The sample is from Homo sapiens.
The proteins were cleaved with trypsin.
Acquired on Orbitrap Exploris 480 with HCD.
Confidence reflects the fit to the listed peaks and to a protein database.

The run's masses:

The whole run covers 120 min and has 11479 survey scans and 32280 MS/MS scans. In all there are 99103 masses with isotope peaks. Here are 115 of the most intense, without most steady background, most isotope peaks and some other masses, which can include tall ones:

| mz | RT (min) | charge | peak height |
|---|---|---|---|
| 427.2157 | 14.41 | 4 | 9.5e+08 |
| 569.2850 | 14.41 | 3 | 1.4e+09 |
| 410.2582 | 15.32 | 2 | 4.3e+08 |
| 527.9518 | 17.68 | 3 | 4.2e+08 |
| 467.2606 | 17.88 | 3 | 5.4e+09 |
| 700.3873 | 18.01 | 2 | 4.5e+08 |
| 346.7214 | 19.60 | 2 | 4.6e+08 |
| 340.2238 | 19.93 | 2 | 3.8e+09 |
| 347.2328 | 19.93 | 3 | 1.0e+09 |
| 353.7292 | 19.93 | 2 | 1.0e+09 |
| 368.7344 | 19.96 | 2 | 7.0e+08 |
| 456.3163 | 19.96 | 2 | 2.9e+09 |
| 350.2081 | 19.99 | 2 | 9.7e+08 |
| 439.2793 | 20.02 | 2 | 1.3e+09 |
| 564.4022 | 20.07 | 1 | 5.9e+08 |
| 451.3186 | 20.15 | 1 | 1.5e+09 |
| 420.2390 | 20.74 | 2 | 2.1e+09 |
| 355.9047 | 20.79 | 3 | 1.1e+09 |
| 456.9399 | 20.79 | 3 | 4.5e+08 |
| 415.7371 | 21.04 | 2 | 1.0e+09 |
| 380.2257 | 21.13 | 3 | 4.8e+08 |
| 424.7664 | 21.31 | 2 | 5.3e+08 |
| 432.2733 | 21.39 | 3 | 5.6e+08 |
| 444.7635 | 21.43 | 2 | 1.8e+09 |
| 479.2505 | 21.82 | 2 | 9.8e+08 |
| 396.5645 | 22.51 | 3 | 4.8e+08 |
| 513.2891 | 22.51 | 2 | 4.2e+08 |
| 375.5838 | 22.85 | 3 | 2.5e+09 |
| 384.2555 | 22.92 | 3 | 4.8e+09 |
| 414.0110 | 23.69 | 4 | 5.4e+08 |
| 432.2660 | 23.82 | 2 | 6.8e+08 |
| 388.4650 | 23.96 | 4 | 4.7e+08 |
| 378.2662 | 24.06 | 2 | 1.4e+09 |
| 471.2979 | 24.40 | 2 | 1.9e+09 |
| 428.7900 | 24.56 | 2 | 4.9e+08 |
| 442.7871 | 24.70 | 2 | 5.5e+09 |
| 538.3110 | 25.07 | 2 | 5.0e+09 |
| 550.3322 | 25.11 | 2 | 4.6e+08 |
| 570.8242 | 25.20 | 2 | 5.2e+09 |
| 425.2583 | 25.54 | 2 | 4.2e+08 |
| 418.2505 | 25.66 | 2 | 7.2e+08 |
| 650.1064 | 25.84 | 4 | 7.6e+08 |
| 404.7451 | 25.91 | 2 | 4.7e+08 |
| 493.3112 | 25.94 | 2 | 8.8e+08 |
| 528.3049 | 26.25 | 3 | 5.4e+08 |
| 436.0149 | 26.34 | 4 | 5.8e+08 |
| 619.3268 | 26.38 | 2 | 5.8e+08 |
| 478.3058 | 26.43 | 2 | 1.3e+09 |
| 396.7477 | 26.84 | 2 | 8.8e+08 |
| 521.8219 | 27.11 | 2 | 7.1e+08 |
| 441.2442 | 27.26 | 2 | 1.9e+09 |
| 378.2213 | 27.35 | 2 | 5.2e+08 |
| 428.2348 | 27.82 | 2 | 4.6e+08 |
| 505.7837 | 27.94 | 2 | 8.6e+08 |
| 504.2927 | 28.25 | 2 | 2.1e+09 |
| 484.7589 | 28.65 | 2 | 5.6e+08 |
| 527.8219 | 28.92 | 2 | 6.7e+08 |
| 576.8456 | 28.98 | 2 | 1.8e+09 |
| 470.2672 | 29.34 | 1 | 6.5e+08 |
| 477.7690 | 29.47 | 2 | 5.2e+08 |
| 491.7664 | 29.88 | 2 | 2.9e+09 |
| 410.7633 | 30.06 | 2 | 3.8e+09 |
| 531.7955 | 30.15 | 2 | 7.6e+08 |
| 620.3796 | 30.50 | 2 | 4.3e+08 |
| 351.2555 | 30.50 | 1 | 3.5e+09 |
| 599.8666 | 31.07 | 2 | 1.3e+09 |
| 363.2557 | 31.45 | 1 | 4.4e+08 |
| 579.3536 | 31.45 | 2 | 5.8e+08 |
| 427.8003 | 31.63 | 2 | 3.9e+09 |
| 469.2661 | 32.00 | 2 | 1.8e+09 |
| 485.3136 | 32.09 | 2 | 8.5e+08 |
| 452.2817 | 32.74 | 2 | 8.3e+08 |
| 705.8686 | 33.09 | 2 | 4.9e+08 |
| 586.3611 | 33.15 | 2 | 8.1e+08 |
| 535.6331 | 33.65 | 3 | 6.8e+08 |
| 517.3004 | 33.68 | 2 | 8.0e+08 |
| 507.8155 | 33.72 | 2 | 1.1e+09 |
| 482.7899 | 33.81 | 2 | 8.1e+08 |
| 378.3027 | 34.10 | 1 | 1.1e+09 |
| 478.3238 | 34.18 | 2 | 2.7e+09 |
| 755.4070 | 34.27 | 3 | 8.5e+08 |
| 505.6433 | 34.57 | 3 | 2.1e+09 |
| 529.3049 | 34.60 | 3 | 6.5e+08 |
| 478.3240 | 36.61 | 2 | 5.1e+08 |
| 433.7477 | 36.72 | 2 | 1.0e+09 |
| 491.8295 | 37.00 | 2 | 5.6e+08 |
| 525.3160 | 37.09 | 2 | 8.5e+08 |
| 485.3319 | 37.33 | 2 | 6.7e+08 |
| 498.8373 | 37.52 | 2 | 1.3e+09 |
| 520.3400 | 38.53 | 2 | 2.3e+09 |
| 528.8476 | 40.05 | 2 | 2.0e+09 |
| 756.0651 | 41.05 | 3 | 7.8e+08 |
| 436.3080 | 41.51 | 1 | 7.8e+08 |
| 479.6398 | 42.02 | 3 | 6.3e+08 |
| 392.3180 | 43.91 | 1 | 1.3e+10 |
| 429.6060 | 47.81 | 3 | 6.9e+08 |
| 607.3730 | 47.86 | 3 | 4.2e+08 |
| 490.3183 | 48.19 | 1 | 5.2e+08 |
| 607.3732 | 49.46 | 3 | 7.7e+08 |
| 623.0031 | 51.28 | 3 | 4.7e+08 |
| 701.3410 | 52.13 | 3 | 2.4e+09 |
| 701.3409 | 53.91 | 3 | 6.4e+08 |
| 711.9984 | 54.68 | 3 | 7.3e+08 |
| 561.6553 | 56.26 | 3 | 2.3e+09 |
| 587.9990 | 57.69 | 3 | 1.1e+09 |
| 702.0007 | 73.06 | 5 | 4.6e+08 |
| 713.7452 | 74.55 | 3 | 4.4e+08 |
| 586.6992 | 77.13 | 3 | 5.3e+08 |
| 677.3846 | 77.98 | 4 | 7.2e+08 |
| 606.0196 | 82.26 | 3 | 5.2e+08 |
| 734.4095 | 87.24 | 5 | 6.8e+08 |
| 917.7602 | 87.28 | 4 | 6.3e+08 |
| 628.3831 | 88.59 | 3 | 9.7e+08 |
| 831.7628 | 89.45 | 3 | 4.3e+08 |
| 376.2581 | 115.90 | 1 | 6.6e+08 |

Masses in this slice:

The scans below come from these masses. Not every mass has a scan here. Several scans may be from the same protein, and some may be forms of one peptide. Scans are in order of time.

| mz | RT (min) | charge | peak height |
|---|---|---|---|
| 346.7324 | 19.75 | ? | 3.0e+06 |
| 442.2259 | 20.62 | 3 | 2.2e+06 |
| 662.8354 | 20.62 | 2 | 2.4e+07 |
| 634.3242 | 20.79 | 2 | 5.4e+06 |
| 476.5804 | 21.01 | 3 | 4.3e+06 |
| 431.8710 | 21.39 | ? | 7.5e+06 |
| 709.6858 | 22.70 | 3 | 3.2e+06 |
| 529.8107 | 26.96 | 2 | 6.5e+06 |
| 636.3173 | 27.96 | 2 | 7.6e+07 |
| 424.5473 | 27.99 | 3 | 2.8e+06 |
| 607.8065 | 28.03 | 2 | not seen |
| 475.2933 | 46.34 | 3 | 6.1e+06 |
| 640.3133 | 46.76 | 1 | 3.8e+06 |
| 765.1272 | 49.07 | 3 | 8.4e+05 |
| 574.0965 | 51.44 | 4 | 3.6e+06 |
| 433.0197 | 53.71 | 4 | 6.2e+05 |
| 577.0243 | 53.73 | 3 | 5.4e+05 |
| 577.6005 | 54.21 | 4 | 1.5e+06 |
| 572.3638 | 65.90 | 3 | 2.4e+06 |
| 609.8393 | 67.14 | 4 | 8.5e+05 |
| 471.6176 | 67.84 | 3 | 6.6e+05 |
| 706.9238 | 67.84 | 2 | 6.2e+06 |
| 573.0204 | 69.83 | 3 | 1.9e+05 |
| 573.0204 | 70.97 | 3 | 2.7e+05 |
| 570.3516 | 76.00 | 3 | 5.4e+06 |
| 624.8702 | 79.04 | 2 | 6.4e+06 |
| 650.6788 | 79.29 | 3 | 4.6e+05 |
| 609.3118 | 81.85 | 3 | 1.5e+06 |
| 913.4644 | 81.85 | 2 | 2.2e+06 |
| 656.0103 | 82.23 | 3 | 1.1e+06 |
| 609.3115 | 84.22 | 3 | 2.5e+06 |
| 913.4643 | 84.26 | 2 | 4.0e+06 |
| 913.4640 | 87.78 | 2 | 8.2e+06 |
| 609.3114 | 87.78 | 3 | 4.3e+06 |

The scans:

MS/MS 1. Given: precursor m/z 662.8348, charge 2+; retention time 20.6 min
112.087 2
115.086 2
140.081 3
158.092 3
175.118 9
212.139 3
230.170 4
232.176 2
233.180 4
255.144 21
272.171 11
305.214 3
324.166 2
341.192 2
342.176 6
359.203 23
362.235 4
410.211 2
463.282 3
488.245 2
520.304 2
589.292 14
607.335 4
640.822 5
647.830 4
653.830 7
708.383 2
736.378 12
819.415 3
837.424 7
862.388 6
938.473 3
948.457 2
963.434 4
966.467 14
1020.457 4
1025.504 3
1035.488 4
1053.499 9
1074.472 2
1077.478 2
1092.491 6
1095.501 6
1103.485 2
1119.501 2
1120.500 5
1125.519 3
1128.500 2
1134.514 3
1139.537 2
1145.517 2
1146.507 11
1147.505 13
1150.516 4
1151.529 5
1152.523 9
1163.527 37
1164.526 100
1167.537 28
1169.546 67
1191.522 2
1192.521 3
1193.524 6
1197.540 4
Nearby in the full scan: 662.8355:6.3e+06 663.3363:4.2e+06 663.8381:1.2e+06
Matched peaks:
y1: 175.12
y2: 272.17
y3: 359.20
y4: 488.25
y5: 589.29
y8: 862.39
y9: 963.43
b1: 362.24
b2: 463.28
b3: 520.30
b4: 607.34
b5: 736.38
b6: 837.42
b7: 966.47
b8: 1053.50
y1-NH3: 158.09
y2-NH3: 255.14
y3-H2O: 341.19
y3-NH3: 342.18
b6-H2O: 819.42
b7-H2O: 948.46
b8-H2O: 1035.49
a5: 708.38
a7: 938.47
a8: 1025.50
parent-H2O++: 653.83
immonium R-NH3: 112.09
tag ion: 305.21
Interpretation: (tmtpro)-GTGSETESPR, probability 99%

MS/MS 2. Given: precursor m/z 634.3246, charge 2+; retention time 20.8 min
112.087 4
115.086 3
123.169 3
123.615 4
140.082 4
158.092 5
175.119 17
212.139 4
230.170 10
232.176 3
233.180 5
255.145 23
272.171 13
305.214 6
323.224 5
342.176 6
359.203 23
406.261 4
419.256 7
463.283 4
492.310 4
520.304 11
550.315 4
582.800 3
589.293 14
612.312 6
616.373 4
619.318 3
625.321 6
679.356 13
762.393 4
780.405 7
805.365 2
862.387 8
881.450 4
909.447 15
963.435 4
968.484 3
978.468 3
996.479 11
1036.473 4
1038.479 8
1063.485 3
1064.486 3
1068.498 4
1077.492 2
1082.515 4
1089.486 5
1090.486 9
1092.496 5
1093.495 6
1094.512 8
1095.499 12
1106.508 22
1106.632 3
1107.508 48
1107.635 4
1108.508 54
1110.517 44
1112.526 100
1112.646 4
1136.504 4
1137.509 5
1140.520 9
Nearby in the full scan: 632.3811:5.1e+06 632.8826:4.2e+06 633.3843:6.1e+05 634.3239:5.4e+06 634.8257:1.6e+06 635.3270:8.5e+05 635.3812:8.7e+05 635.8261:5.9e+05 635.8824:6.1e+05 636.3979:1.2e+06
Compared with scan 1, this peptide measures about 57.02 Da lighter. Recurring here: scan 1's y1, y2, y3, y5 and y8. Shifted by that mass: scan 1's b2 to 406.26 (b1 here), b3 to 463.28 (b2 here), b4 to 550.32 (b3 here), b5 to 679.36 (b4 here), b6 to 780.41 (b5 here).
Matched peaks:
y1: 175.12
y2: 272.17
y3: 359.20
y5: 589.29
y7: 805.37
y8: 862.39
b1: 406.26
b2: 463.28
b3: 550.32
b4: 679.36
b5: 780.41
b6: 909.45
b7: 996.48
y1-NH3: 158.09
y2-NH3: 255.15
y3-NH3: 342.18
b5-H2O: 762.39
b7-H2O: 978.47
a6: 881.45
a7: 968.48
parent-H2O++: 625.32
immonium R-NH3: 112.09
tag ion: 305.21
Interpretation: (tmtpro)-TGSETESPR, probability 99%

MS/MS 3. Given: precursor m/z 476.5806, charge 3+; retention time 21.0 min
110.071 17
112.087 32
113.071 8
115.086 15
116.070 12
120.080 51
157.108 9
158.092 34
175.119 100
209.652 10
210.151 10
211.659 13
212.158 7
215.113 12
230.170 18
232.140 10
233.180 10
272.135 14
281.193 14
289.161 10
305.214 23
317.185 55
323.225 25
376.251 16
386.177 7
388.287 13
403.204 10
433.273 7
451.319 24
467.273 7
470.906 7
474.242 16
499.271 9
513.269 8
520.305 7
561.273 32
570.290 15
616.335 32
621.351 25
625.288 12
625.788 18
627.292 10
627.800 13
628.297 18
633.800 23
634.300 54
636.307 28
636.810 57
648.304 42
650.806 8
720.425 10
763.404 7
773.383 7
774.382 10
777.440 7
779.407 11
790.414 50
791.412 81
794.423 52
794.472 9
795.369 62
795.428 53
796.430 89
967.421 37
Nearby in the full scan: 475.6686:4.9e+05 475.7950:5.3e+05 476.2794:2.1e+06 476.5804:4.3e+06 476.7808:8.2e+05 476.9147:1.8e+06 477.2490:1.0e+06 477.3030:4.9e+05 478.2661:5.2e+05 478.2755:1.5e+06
Matched peaks:
y1: 175.12
y2: 289.16
y3: 403.20
y4: 474.24
y5: 561.27
y6: 648.30
y7: 795.37
y9: 967.42
b3++: 317.19
b7++: 513.27
b8++: 570.29
y1-H2O: 157.11
y1-NH3: 158.09
y2-NH3: 272.14
y3-NH3: 386.18
b3-NH3: 616.34
b4-NH3: 763.40
parent-NH3+++: 470.91
immonium R-NH3: 112.09
immonium F: 120.08
tag ion: 305.21
Interpretation: (tmtpro)-RGDFSSANNR, probability 99%

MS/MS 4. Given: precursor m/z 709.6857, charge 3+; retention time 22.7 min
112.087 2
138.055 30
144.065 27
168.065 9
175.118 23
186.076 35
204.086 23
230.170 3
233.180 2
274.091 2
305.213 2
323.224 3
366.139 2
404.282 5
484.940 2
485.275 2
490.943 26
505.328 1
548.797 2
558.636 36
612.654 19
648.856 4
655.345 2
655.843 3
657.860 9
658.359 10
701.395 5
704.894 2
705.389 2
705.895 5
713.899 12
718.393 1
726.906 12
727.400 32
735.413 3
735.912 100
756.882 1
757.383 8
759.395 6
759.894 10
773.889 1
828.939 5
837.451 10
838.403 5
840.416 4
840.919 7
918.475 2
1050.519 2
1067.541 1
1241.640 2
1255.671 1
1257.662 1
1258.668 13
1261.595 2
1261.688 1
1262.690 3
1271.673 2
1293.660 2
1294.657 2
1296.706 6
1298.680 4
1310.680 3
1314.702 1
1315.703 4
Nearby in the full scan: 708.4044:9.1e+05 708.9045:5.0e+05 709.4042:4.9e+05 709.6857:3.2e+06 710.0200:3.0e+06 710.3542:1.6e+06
Matched peaks:
y1: 175.12
y6: 735.41
y10: 1067.54
b1: 404.28
b2: 505.33
b10: 1296.71
b10++: 648.86
y10-NH3: 1050.52
HexNAc fragment: 138.06
HexNAc fragment: 144.07
HexNAc-2H2O: 168.07
HexNAc-H2O: 186.08
HexNAc: 204.09
NeuAc-H2O: 274.09
HexHexNAc: 366.14
Y0+++: 490.94
Y1+++: 558.64
Y0++: 735.91
immonium R-NH3: 112.09
tag ion: 305.21
Interpretation: (tmtpro)-VTSGSTTTTRR and O-linked sugar of composition HexNAc1Hex1NeuAc1 (+656.228 Da), position not fixed by the fragments, probability 90%

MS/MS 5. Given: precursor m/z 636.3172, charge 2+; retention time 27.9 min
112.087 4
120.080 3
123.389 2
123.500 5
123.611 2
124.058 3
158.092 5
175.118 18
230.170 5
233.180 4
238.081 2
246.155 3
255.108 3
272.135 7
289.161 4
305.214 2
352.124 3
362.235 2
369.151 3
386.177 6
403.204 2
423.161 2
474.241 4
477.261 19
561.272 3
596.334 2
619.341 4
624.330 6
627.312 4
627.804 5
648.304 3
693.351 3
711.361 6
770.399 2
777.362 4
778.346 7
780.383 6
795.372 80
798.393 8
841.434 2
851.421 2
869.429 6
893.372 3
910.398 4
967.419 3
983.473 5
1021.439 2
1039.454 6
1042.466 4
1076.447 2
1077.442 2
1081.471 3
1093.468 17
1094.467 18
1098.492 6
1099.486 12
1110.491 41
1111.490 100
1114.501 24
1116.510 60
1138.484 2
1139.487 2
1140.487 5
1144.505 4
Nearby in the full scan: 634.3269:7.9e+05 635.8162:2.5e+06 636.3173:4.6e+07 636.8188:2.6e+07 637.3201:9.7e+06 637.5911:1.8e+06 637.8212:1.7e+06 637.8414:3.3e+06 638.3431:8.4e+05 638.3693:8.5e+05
Compared with scan 3, the neutral mass is about 156.10 Da lighter. The peaks in common include that scan's y1, y2, y3, y4, y5, y6 and y7.
Matched peaks:
y1: 175.12
y2: 289.16
y3: 403.20
y4: 474.24
y5: 561.27
y6: 648.30
y7: 795.37
y8: 910.40
b1: 362.24
b2: 477.26
b3: 624.33
b4: 711.36
b5: 798.39
b6: 869.43
b7: 983.47
y1-NH3: 158.09
y2-NH3: 272.14
y3-NH3: 386.18
y7-H2O: 777.36
y7-NH3: 778.35
y8-NH3: 893.37
b4-H2O: 693.35
b5-H2O: 780.38
b6-H2O: 851.42
a3: 596.33
a5: 770.40
a6: 841.43
parent-H2O++: 627.31
parent-NH3++: 627.80
immonium R-NH3: 112.09
immonium F: 120.08
tag ion: 305.21
Interpretation: (tmtpro)-GDFSSANNR, probability 99%

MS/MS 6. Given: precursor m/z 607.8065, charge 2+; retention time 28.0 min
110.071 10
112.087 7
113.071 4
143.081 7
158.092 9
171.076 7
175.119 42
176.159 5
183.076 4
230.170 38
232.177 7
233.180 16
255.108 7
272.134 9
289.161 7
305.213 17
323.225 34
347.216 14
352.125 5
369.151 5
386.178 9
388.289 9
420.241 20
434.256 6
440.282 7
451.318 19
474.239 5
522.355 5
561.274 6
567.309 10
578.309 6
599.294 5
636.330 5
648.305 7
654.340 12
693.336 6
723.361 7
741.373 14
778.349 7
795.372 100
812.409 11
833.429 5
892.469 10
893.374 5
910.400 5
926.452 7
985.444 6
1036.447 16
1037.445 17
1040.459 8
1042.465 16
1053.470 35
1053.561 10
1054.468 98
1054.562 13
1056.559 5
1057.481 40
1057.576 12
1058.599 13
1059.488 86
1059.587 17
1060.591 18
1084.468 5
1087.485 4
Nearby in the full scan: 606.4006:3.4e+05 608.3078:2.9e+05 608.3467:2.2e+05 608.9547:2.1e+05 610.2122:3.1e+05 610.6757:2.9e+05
Relative to scan 5, this peptide measures about 57.02 Da lighter. The peaks in common include that scan's y1, y2, y4, y5, y6 and y7. Shifted by that mass: scan 5's b2 to 420.24 (b1 here), b3 to 567.31 (b2 here), b4 to 654.34 (b3 here), b5 to 741.37 (b4 here), b6 to 812.41 (b5 here).
Matched peaks:
y1: 175.12
y2: 289.16
y4: 474.24
y5: 561.27
y6: 648.31
y7: 795.37
b1: 420.24
b2: 567.31
b3: 654.34
b4: 741.37
b5: 812.41
b6: 926.45
y1-NH3: 158.09
y2-NH3: 272.13
y3-NH3: 386.18
y7-NH3: 778.35
b3-H2O: 636.33
b4-H2O: 723.36
parent-NH3++: 599.29
immonium R-NH3: 112.09
tag ion: 305.21
Interpretation: (tmtpro)-DFSSANNR, probability 99%

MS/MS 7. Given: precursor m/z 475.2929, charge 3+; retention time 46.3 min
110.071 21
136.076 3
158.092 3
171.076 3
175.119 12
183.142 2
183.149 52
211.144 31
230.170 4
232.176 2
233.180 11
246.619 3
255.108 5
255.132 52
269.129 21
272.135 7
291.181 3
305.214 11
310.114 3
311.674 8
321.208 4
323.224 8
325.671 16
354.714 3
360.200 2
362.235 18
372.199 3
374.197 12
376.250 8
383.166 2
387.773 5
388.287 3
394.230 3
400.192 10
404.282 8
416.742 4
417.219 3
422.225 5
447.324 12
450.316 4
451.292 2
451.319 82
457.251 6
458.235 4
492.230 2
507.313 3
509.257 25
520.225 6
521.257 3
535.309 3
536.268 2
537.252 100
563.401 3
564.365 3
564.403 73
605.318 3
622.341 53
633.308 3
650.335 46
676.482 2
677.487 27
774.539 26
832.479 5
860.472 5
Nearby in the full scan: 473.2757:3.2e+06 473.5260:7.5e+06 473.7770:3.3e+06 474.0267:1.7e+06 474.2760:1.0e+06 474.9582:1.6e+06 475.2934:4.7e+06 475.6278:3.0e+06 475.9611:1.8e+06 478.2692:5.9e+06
Matched peaks:
y1: 451.32
y2: 564.40
y3: 677.49
y4: 774.54
y4++: 387.77
b2: 272.14
b3: 400.19
b4: 537.25
b4++: 269.13
b5: 650.34
b5++: 325.67
b6++: 374.20
b7: 860.47
b2-NH3: 255.11
b3-NH3: 383.17
b4-NH3: 520.23
b5-NH3: 633.31
b7-NH3++: 422.23
a3: 372.20
a4: 509.26
a5: 622.34
a7: 832.48
internal LP-CO: 183.15
internal LP: 211.14
internal RQHL: 535.31
immonium H: 110.07
tag ion: 305.21
Interpretation: DRQHLPLIK(tmtpro), probability 99%

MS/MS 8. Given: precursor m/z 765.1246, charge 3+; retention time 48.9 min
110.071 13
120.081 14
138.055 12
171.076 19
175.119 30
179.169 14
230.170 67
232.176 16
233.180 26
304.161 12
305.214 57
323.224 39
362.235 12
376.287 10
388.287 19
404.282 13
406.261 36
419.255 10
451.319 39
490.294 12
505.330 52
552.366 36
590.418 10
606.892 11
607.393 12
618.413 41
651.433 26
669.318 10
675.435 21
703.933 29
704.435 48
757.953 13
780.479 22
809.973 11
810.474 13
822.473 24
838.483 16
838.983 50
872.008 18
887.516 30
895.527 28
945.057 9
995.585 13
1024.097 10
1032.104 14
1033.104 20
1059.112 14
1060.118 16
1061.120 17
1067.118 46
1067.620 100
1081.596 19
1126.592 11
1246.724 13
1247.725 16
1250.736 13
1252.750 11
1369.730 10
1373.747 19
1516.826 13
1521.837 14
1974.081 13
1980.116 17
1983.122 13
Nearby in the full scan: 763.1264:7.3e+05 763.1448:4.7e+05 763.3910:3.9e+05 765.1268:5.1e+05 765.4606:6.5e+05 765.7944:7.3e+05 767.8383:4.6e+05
Matched peaks:
y1: 451.32
y2: 552.37
y3: 651.43
y4: 780.48
y5++: 606.89
y7++: 703.93
y9++: 809.97
y10++: 838.48
b1: 406.26
b2: 505.33
b3: 618.41
b4: 675.44
b6: 887.52
b8: 1081.60
a3: 590.42
immonium H: 110.07
tag ion: 305.21
y5++ 13C: 607.39
y7++ 13C: 704.44
y9++ 13C: 810.47
Interpretation: (tmtpro)-TVIGPDGHK(tmtpro)EVTK(tmtpro), probability 99%

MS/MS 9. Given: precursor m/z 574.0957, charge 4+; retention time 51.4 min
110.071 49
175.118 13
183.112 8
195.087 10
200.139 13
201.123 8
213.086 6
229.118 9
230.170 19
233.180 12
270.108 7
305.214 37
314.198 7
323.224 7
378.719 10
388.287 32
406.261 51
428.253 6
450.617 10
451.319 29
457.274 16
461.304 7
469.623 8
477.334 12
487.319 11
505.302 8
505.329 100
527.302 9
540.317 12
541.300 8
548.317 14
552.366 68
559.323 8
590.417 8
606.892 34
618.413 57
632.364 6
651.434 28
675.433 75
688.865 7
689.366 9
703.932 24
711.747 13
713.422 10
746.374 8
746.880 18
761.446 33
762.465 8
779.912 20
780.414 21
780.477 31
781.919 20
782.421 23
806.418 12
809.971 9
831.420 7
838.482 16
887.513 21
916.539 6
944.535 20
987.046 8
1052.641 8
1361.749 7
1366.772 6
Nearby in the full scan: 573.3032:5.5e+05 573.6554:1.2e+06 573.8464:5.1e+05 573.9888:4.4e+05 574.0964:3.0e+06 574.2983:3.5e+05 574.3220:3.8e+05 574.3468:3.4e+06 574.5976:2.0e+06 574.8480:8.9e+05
Same neutral mass as scan 8, at another charge, but 3 min later. Shared peaks include that scan's y1, y2, y3, y4, y5++, y7++, y9++ and y10++.
Matched peaks:
y1: 451.32
y2: 552.37
y3: 651.43
y4: 780.48
y5++: 606.89
y6+++: 450.62
y7++: 703.93
y7+++: 469.62
y8++: 761.45
y9++: 809.97
y9+++: 540.32
y10++: 838.48
y10+++: 559.32
b1: 406.26
b2: 505.33
b3: 618.41
b4: 675.43
b6: 887.51
b7: 944.54
b8++: 541.30
b9+++: 505.30
b10+++: 548.32
y4-H2O: 762.47
b2-H2O: 487.32
a2: 477.33
a3: 590.42
a7: 916.54
internal VT-H2O: 183.11
internal GH: 195.09
internal VT: 201.12
internal PD: 213.09
internal EV: 229.12
internal GPD: 270.11
immonium H: 110.07
tag ion: 305.21
Interpretation: (tmtpro)-TVIGPDGHK(tmtpro)EVTK(tmtpro), probability 99%

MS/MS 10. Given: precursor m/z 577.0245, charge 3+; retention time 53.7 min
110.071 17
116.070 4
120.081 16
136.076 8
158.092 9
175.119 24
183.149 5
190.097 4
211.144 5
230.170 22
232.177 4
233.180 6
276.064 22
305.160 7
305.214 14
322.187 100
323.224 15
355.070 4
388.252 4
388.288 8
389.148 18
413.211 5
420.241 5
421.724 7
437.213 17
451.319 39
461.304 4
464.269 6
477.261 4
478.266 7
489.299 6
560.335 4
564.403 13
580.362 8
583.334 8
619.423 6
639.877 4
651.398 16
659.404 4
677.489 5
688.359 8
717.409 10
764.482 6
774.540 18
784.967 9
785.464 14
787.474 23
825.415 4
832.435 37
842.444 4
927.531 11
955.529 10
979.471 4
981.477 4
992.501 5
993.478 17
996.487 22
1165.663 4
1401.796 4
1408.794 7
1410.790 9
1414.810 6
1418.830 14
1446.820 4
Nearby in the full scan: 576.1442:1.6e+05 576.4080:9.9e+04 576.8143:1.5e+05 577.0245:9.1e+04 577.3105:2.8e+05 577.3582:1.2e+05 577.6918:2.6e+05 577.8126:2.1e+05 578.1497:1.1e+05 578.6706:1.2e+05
Relative to scan 7, the neutral mass is about 305.19 Da heavier. Recurring here: that scan's y1, y2, y3 and y4. Shifted by that mass, divided by the ion's charge: that scan's b4 to 842.44, b4++ to 421.72, b5 to 955.53, b5++ to 478.27, b7 to 1165.66.
Matched peaks:
y1: 451.32
y2: 564.40
y3: 677.49
y4: 774.54
b1: 420.24
b4: 842.44
b4++: 421.72
b5: 955.53
b5++: 478.27
b7: 1165.66
b7++: 583.33
b8++: 639.88
b3-NH3: 688.36
b4-NH3: 825.42
b4-NH3++: 413.21
a5: 927.53
immonium H: 110.07
tag ion: 305.21
Interpretation: (tmtpro)-DRQ(deam)HLPLIK(tmtpro), probability 98%

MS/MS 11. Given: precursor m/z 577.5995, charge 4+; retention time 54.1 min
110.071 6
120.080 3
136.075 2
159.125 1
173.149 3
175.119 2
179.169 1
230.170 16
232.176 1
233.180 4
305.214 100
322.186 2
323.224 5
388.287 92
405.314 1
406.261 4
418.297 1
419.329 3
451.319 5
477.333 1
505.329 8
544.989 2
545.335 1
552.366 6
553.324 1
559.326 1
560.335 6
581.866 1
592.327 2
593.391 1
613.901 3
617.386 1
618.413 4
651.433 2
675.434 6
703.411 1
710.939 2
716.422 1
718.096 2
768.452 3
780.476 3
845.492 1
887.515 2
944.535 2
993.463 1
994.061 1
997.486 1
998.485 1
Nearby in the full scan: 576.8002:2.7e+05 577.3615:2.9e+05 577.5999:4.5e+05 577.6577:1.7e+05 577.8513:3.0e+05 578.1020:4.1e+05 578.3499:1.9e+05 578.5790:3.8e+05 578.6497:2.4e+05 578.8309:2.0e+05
Relative to scan 9, the neutral mass is about 14.02 Da heavier. The peaks in common include that scan's b2, b3, b4, b6, b7, y1, y2 and y3. Shifted by that mass, divided by the ion's charge: scan 9's y5++ to 613.90, y7++ to 710.94, y8++ to 768.45, y9+++ to 544.99, y10++ to 845.49.
Matched peaks:
y1: 451.32
y2: 552.37
y3: 651.43
y5++: 613.90
y7++: 710.94
y8++: 768.45
y9+++: 544.99
y10++: 845.49
b1: 406.26
b2: 505.33
b3: 618.41
b4: 675.43
b6: 887.52
b7: 944.54
a2: 477.33
immonium H: 110.07
tag ion: 305.21
Interpretation: (tmtpro)-TVIGPDGHK(tmtpro)E(me)VTK(tmtpro), probability 85%

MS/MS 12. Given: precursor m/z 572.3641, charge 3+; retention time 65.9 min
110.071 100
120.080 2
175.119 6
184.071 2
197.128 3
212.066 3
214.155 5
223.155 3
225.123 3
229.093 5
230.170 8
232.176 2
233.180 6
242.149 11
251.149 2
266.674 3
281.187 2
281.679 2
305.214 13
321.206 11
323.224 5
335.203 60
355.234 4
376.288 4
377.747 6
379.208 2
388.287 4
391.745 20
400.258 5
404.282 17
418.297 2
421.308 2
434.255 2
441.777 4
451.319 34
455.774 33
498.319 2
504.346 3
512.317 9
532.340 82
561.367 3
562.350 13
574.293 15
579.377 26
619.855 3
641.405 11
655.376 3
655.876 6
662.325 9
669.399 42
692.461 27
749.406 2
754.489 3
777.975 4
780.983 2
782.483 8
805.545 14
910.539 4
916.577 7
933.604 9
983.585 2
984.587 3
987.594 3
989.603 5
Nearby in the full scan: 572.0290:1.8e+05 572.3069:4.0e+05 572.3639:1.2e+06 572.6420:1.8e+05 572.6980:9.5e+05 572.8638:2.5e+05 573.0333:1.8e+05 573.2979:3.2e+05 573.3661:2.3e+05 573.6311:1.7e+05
Matched peaks:
y1: 451.32
y2: 579.38
y3: 692.46
y4: 805.55
y5: 933.60
b1: 404.28
b2: 532.34
b3: 669.40
b3++: 335.20
b4: 782.48
b4++: 391.75
b5: 910.54
b5++: 455.77
b6++: 512.32
y2-H2O: 561.37
y2-NH3: 562.35
y2-NH3++: 281.68
y5-NH3: 916.58
a1: 376.29
a2: 504.35
a3: 641.41
a4: 754.49
internal IQ-CO: 214.16
internal HI-CO: 223.16
internal IQ: 242.15
internal HI: 251.15
internal IQL: 355.23
internal QHI: 379.21
immonium H: 110.07
tag ion: 305.21
Interpretation: (tmtpro)-VQHIQLLQK(tmtpro), probability 99%

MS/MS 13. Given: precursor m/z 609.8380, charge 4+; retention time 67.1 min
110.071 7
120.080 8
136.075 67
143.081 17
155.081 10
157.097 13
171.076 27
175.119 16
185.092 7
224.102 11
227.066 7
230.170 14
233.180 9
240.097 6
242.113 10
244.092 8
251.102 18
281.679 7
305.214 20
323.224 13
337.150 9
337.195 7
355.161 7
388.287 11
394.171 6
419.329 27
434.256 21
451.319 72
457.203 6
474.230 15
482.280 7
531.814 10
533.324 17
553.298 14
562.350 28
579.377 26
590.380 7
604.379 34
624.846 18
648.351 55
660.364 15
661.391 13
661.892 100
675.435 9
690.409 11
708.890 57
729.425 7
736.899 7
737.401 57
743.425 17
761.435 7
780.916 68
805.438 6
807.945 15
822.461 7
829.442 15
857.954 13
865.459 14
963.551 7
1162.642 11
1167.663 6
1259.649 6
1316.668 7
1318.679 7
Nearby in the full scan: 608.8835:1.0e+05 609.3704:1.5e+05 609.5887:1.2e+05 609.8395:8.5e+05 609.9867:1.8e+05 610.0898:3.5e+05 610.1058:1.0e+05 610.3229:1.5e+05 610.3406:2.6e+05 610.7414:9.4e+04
Matched peaks: no ion series assigned
Interpretation: no reliable match

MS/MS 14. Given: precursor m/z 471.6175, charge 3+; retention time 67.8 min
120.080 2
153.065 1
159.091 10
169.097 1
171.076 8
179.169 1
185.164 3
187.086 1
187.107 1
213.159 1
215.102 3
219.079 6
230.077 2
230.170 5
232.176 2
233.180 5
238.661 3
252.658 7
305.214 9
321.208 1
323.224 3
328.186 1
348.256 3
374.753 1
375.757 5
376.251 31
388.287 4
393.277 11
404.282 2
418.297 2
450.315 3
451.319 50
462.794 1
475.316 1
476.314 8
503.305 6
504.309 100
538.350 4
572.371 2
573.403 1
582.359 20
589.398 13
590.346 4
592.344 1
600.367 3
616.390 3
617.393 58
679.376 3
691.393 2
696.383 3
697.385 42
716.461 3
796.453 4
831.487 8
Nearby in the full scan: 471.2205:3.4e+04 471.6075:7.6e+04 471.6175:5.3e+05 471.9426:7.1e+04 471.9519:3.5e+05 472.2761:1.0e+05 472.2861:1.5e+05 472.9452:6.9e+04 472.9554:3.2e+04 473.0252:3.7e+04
Matched peaks:
y1: 451.32
y2: 582.36
y3: 697.39
y4: 796.45
b1: 376.25
b2: 504.31
b3: 617.39
b4: 716.46
b5: 831.49
y3-H2O: 679.38
b3-NH3: 600.37
a1: 348.26
a2: 476.31
a3: 589.40
internal LV-CO: 185.16
internal VD-CO: 187.11
internal LV: 213.16
internal VD: 215.10
internal LVD: 328.19
tag ion: 305.21
Interpretation: (tmtpro)-AQLVDMK(tmtpro), probability 99%

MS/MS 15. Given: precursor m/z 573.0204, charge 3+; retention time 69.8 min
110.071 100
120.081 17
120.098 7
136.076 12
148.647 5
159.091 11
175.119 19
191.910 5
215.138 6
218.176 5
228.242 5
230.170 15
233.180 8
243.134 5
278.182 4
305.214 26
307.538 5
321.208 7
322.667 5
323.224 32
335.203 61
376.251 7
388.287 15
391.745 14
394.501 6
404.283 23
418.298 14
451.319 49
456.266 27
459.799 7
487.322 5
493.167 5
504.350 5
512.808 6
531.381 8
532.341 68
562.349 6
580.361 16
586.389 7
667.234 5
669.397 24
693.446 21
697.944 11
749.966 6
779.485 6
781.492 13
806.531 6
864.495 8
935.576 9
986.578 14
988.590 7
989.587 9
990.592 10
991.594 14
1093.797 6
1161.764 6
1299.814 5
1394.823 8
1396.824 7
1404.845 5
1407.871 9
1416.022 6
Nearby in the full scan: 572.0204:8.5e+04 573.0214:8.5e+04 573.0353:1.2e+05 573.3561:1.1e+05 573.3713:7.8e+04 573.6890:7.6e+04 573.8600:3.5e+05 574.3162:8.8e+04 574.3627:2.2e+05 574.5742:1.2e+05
Compared with scan 12, the neutral mass is about 1.97 Da heavier. The peaks in common include scan 12's b1, b2, b3, b3++, b4++ and y1. Moved by the same mass: scan 12's y5 to 935.58.
Matched peaks:
y1: 451.32
y2: 580.36
y3: 693.45
y4: 806.53
y5: 935.58
b1: 404.28
b2: 532.34
b3: 669.40
b3++: 335.20
b4++: 391.75
b5++: 456.27
b6++: 512.81
y2-H2O: 562.35
a2: 504.35
internal IQ(deam)-CO: 215.14
internal IQ(deam): 243.13
immonium H: 110.07
tag ion: 305.21
Interpretation: (tmtpro)-VQHIQ(deam)LLQ(deam)K(tmtpro), probability 99%

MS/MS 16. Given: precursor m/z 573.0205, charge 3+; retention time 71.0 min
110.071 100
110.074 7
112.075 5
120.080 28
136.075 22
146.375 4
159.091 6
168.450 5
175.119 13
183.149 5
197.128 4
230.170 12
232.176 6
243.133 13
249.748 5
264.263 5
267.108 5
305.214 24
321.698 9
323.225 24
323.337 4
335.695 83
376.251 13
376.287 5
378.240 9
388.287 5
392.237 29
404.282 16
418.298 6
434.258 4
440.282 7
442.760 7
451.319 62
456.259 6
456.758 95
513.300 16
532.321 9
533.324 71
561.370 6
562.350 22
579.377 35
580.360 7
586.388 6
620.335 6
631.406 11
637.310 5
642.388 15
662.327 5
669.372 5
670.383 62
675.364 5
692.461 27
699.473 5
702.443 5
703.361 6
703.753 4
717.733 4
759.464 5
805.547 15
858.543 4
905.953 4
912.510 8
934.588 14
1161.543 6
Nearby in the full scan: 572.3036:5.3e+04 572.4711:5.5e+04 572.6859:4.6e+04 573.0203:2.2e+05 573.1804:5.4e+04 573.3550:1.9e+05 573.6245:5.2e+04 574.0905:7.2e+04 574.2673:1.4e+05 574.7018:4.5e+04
Against scan 12, the neutral mass is about 1.97 Da heavier. The peaks in common include scan 12's b1, y1, y2, y3 and y4. Shifted by that mass, divided by the ion's charge: that scan's b5 to 912.51, b5++ to 456.76, b6++ to 513.30.
Matched peaks:
y1: 451.32
y2: 579.38
y3: 692.46
y4: 805.55
y5: 934.59
b1: 404.28
b2: 533.32
b3: 670.38
b3++: 335.70
b4++: 392.24
b5: 912.51
b5++: 456.76
b6++: 513.30
y2-H2O: 561.37
y2-NH3: 562.35
a1: 376.29
a3: 642.39
internal IQ(deam): 243.13
internal Q(deam)H: 267.11
immonium H: 110.07
tag ion: 305.21
Interpretation: (tmtpro)-VQ(deam)HIQ(deam)LLQK(tmtpro), probability 99%

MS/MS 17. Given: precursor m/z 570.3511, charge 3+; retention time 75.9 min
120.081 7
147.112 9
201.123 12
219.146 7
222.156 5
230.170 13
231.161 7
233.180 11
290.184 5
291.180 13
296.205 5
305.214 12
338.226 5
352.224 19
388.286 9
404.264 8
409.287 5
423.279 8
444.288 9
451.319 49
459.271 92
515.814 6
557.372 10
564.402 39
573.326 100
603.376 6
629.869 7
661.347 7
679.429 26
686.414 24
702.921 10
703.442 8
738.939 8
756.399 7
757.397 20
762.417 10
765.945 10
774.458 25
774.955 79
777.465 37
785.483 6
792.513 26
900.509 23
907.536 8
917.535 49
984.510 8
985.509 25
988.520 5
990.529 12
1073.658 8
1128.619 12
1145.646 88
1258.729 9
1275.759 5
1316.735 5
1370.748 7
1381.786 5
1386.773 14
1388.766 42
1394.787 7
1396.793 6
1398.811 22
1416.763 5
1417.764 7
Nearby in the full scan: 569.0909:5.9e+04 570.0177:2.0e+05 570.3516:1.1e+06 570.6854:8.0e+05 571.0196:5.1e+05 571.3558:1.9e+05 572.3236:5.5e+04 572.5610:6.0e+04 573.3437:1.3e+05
Matched peaks:
y1: 451.32
y2: 564.40
y3: 679.43
y4: 792.51
y5: 907.54
b1++: 231.16
b3: 703.44
b3++: 352.22
b5: 917.54
b5++: 459.27
b6++: 515.81
b7: 1145.65
b7++: 573.33
b8: 1258.73
b8++: 629.87
b2-NH3: 557.37
b3-NH3: 686.41
b4-NH3: 785.48
b5-NH3: 900.51
b7-NH3: 1128.62
tag ion: 305.21
Interpretation: (tmtpro)-RLEVDIDIK(tmtpro), probability 99%

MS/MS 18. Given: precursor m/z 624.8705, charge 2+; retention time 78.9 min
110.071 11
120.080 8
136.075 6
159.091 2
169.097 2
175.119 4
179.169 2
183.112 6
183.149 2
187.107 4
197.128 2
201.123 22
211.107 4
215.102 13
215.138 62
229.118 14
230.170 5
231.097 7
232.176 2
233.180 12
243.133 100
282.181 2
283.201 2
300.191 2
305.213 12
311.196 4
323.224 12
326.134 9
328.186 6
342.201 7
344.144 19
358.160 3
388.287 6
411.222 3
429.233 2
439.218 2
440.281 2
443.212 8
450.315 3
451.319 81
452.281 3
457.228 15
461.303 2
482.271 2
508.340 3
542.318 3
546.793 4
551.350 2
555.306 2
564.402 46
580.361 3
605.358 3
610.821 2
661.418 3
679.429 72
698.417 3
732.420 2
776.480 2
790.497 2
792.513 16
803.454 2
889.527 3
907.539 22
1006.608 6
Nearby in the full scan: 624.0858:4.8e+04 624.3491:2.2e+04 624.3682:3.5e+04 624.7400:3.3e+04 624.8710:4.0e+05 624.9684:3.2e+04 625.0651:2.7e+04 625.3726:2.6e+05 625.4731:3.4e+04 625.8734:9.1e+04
Against scan 17, the neutral mass is about 460.31 Da lighter. Shared peaks include that scan's y1, y2, y3, y4 and y5. Moved by the same mass: scan 17's b3 to 243.13 (b2 here), b5 to 457.23 (b4 here).
Matched peaks:
y1: 451.32
y2: 564.40
y3: 679.43
y4: 792.51
y5: 907.54
y6: 1006.61
b2: 243.13
b3: 342.20
b4: 457.23
y3-H2O: 661.42
y5-H2O: 889.53
b4-H2O: 439.22
a2: 215.14
a4: 429.23
internal VD-CO: 187.11
internal EV-CO: 201.12
internal EV-H2O: 211.11
internal VD: 215.10
internal EV: 229.12
internal EVD-H2O: 326.13
internal VDI: 328.19
internal EVD: 344.14
internal VDID: 443.21
tag ion: 305.21
Interpretation: LEVDIDIK(tmtpro), probability 99%

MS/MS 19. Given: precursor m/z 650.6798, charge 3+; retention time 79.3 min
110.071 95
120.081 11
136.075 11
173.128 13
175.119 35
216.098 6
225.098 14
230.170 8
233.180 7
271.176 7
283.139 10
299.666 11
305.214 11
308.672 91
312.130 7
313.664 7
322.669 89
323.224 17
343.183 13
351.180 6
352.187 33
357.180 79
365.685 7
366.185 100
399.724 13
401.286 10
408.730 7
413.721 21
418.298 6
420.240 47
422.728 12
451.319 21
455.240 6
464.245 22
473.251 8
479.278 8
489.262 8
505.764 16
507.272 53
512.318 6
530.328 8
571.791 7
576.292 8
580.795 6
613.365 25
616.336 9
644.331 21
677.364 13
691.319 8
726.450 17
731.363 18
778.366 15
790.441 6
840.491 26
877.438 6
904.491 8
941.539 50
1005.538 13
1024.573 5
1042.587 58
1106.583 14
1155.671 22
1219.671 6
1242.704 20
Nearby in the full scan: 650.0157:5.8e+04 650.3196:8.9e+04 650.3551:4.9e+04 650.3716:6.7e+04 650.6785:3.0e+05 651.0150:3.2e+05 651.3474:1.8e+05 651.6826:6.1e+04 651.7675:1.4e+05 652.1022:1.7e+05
Matched peaks:
y1: 175.12
y3: 401.29
y4: 530.33
y5: 677.36
y6: 790.44
y7: 904.49
y8: 1005.54
y9: 1106.58
y10: 1219.67
b1: 420.24
b2: 507.27
b3: 644.33
b3++: 322.67
b4: 731.36
b4++: 366.19
b5++: 422.73
b6++: 473.25
b8++: 580.80
y2-NH3: 271.18
y4-H2O: 512.32
y5-CH4SO: 613.37
y6-CH4SO: 726.45
y7-CH4SO: 840.49
y8-CH4SO: 941.54
y9-CH4SO: 1042.59
y10-CH4SO: 1155.67
y11-CH4SO: 1242.70
b2-H2O: 489.26
b3-H2O++: 313.66
b4-H2O++: 357.18
b5-H2O++: 413.72
b6-H2O++: 464.25
b8-H2O++: 571.79
a2: 479.28
a3: 616.34
internal TN: 216.10
internal SH: 225.10
internal SHS: 312.13
immonium H: 110.07
tag ion: 305.21
Interpretation: (tmtpro)-DSHSLTTNIM(ox)EILR, probability 99%

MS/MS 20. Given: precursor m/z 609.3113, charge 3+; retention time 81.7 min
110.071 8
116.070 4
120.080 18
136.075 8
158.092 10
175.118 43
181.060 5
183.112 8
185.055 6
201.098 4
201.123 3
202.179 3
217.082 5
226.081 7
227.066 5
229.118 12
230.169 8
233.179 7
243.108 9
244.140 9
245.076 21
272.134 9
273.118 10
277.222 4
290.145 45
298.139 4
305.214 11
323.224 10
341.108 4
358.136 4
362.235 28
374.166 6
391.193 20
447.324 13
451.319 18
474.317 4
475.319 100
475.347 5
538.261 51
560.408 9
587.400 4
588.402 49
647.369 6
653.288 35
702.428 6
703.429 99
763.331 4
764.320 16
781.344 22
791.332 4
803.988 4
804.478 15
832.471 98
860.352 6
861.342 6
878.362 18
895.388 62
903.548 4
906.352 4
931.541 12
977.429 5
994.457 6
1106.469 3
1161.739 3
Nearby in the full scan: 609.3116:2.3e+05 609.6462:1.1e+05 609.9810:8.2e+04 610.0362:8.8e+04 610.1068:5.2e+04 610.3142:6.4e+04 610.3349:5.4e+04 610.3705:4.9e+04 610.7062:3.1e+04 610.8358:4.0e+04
Matched peaks:
y1: 175.12
y2: 290.15
y3: 391.19
y4: 538.26
y5: 653.29
y6: 781.34
y7: 895.39
y8: 994.46
b1: 362.24
b2: 475.32
b3: 588.40
b4: 703.43
b5: 832.47
b6: 931.54
y1-NH3: 158.09
y2-H2O: 272.13
y2-NH3: 273.12
y3-NH3: 374.17
y6-H2O: 763.33
y6-NH3: 764.32
y7-NH3: 878.36
y8-NH3: 977.43
y9-NH3: 1106.47
a2: 447.32
a3: 560.41
a5: 804.48
a6: 903.55
internal ID-CO: 201.12
internal TN(deam): 217.08
internal DE-H2O: 227.07
internal ID: 229.12
internal NQ: 243.11
internal DE: 245.08
internal NQD: 358.14
immonium F: 120.08
tag ion: 305.21
Interpretation: (tmtpro)-GLIDEVNQDFTN(deam)R, probability 99%

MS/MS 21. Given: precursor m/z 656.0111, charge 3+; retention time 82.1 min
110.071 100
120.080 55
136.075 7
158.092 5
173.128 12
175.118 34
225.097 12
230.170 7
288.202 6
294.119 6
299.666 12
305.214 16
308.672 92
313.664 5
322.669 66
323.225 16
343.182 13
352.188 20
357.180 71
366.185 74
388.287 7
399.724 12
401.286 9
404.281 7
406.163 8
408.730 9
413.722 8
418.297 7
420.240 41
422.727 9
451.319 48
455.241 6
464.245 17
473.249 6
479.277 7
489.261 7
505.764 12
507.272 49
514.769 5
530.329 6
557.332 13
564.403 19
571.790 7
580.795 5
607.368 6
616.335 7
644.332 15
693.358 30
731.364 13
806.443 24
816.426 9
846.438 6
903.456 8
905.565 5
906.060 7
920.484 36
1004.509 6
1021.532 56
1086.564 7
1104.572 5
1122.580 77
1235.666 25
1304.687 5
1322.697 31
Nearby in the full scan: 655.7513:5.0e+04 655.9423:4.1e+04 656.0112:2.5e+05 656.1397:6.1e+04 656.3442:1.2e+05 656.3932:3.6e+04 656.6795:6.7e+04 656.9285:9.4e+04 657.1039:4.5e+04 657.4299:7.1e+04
Against scan 19, this peptide measures about 15.99 Da heavier. Recurring here: that scan's b4, b4++, b5++, b6++, b8++, y1, y3 and y4. Moved by the same mass: that scan's y5 to 693.36, y6 to 806.44, y7 to 920.48, y8 to 1021.53, y9 to 1122.58.
Matched peaks:
y1: 175.12
y2: 288.20
y3: 401.29
y4: 530.33
y5: 693.36
y6: 806.44
y7: 920.48
y8: 1021.53
y9: 1122.58
y10: 1235.67
y11: 1322.70
b1: 420.24
b2: 507.27
b3: 644.33
b3++: 322.67
b4: 731.36
b4++: 366.19
b5++: 422.73
b6++: 473.25
b8++: 580.80
y1-NH3: 158.09
y7-NH3: 903.46
y8-NH3: 1004.51
y9-H2O: 1104.57
y11-H2O: 1304.69
b2-H2O: 489.26
b3-H2O++: 313.66
b4-H2O++: 357.18
b5-H2O++: 413.72
b6-H2O++: 464.25
b7-H2O++: 514.77
b8-H2O++: 571.79
a2: 479.28
a3: 616.34
internal SH: 225.10
internal IM(diox)E: 406.16
immonium H: 110.07
tag ion: 305.21
Interpretation: (tmtpro)-DSHSLTTNIM(diox)EILR, probability 90%

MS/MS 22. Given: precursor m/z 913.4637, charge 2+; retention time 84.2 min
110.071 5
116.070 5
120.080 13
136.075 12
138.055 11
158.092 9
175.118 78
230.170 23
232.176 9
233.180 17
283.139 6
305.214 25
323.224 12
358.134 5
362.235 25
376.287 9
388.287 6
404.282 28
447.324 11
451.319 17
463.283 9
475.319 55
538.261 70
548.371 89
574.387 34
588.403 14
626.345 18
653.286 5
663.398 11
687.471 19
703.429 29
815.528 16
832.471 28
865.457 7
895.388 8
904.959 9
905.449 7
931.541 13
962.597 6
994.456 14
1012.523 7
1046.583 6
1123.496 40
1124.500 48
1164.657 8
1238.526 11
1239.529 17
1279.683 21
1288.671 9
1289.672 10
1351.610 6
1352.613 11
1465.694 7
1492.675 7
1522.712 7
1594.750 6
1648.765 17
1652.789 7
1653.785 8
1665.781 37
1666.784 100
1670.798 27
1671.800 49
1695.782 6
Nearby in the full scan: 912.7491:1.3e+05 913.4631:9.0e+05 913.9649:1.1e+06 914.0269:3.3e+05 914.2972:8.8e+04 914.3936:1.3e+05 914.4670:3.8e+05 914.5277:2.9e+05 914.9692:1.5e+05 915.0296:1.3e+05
Same neutral mass as scan 20, at another charge, but 2 min later. Recurring here: that scan's b4, b5, b6, y1, y4, y5, y7 and y8.
Matched peaks:
y1: 175.12
y4: 538.26
y5: 653.29
y7: 895.39
y8: 994.46
y9: 1123.50
y10: 1238.53
y11: 1351.61
b1: 362.24
b2: 475.32
b3: 588.40
b4: 703.43
b5: 832.47
b6: 931.54
b9: 1288.67
y1-NH3: 158.09
a2: 447.32
parent-NH3++: 904.96
internal NQD: 358.13
immonium F: 120.08
tag ion: 305.21
y9 13C: 1124.50
b9 13C: 1289.67
Interpretation: (tmtpro)-GLIDEVNQDFTN(deam)R, probability 98%

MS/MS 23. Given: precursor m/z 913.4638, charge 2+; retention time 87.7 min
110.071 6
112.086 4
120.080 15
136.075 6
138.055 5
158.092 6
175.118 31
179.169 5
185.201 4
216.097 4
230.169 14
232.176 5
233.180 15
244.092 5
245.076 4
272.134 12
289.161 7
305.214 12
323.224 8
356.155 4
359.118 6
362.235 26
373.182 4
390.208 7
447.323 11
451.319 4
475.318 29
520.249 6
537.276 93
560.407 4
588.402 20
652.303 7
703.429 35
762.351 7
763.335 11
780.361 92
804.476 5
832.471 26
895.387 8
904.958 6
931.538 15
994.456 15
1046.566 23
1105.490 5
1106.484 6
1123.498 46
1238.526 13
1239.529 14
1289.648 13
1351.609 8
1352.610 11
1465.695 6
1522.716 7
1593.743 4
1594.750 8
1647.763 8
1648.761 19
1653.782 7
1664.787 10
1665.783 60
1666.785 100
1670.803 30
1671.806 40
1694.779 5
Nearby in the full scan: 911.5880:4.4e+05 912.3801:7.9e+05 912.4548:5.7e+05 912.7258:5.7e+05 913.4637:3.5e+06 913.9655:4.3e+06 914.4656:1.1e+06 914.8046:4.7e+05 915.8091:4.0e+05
Same precursor as scan 22, but 4 min later. A modification may sit on another residue here, which would move the fragments between the two sites. The peaks in common include scan 22's b5, b6, y1, y7, y8, y9, y10 and y11.
Matched peaks:
y1: 175.12
y2: 289.16
y3: 390.21
y4: 537.28
y5: 652.30
y6: 780.36
y7: 895.39
y8: 994.46
y9: 1123.50
y10: 1238.53
y11: 1351.61
b1: 362.24
b2: 475.32
b3: 588.40
b4: 703.43
b5: 832.47
b6: 931.54
b7: 1046.57
b9: 1289.65
y1-NH3: 158.09
y2-NH3: 272.13
y3-NH3: 373.18
y4-NH3: 520.25
y6-H2O: 762.35
y6-NH3: 763.34
y9-H2O: 1105.49
a2: 447.32
a3: 560.41
a5: 804.48
parent-NH3++: 904.96
internal TN: 216.10
internal N(deam)Q: 244.09
internal DE: 245.08
internal N(deam)QD: 359.12
immonium R-NH3: 112.09
immonium F: 120.08
tag ion: 305.21
y9-H2O 13C: 1106.48
y10 13C: 1239.53
y11 13C: 1352.61
Interpretation: (tmtpro)-GLIDEVN(deam)QDFTNR, probability 99%

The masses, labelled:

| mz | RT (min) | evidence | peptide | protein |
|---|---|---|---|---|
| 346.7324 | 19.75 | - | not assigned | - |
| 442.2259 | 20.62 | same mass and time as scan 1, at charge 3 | (tmtpro)-GTGSETESPR | FGA |
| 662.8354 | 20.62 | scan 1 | (tmtpro)-GTGSETESPR | FGA |
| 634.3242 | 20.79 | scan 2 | (tmtpro)-TGSETESPR | FGA |
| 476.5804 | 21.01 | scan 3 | (tmtpro)-RGDFSSANNR | FGA |
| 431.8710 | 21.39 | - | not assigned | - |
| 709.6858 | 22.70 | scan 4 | (tmtpro)-VTSGSTTTTRR and O-linked sugar of composition HexNAc1Hex1NeuAc1 (+656.228 Da), position not fixed by the fragments | FGA |
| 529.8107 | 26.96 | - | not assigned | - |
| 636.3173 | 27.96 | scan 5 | (tmtpro)-GDFSSANNR | FGA |
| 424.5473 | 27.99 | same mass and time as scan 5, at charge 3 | (tmtpro)-GDFSSANNR | FGA |
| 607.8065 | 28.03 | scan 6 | (tmtpro)-DFSSANNR | FGA |
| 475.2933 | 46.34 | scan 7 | DRQHLPLIK(tmtpro) | FGA |
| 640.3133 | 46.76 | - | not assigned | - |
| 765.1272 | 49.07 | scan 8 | (tmtpro)-TVIGPDGHK(tmtpro)EVTK(tmtpro) | FGA |
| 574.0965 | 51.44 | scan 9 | (tmtpro)-TVIGPDGHK(tmtpro)EVTK(tmtpro) | FGA |
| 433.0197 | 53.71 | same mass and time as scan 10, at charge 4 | (tmtpro)-DRQ(deam)HLPLIK(tmtpro) | FGA |
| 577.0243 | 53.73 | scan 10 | (tmtpro)-DRQ(deam)HLPLIK(tmtpro) | FGA |
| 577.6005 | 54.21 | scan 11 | (tmtpro)-TVIGPDGHK(tmtpro)E(me)VTK(tmtpro) | FGA |
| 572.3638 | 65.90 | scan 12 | (tmtpro)-VQHIQLLQK(tmtpro) | FGA |
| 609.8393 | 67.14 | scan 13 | not assigned | - |
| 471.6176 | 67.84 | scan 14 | (tmtpro)-AQLVDMK(tmtpro) | FGA |
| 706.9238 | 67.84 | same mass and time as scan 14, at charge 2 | (tmtpro)-AQLVDMK(tmtpro) | FGA |
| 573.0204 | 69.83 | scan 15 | (tmtpro)-VQHIQ(deam)LLQ(deam)K(tmtpro) | FGA |
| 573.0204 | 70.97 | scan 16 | (tmtpro)-VQ(deam)HIQ(deam)LLQK(tmtpro) | FGA |
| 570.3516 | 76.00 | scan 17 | (tmtpro)-RLEVDIDIK(tmtpro) | FGA |
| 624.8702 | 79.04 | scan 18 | LEVDIDIK(tmtpro) | FGA |
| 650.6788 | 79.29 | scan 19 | (tmtpro)-DSHSLTTNIM(ox)EILR | FGA |
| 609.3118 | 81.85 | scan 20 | (tmtpro)-GLIDEVNQDFTN(deam)R | FGA |
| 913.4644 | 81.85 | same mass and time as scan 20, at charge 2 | (tmtpro)-GLIDEVNQDFTN(deam)R | FGA |
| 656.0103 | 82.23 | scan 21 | (tmtpro)-DSHSLTTNIM(diox)EILR | FGA |
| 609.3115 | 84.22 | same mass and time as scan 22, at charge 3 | (tmtpro)-GLIDEVNQDFTN(deam)R | FGA |
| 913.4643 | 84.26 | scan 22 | (tmtpro)-GLIDEVNQDFTN(deam)R | FGA |
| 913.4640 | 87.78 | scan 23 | (tmtpro)-GLIDEVN(deam)QDFTNR | FGA |
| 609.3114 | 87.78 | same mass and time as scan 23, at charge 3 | (tmtpro)-GLIDEVN(deam)QDFTNR | FGA |

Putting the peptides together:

- Scans 1, 2, 3, 4, 5, 6, 7, 8, 9, 10, 11, 12, 14, 15, 16, 17, 18, 19, 20, 21, 22 and 23: 14 peptides of Fibrinogen alpha chain (FGA, P02671). These scans cover residues 72-84, 101-123, 149-157, 161-176, 217-225, 278-287, 449-459 and 468-480 of its 866 residues.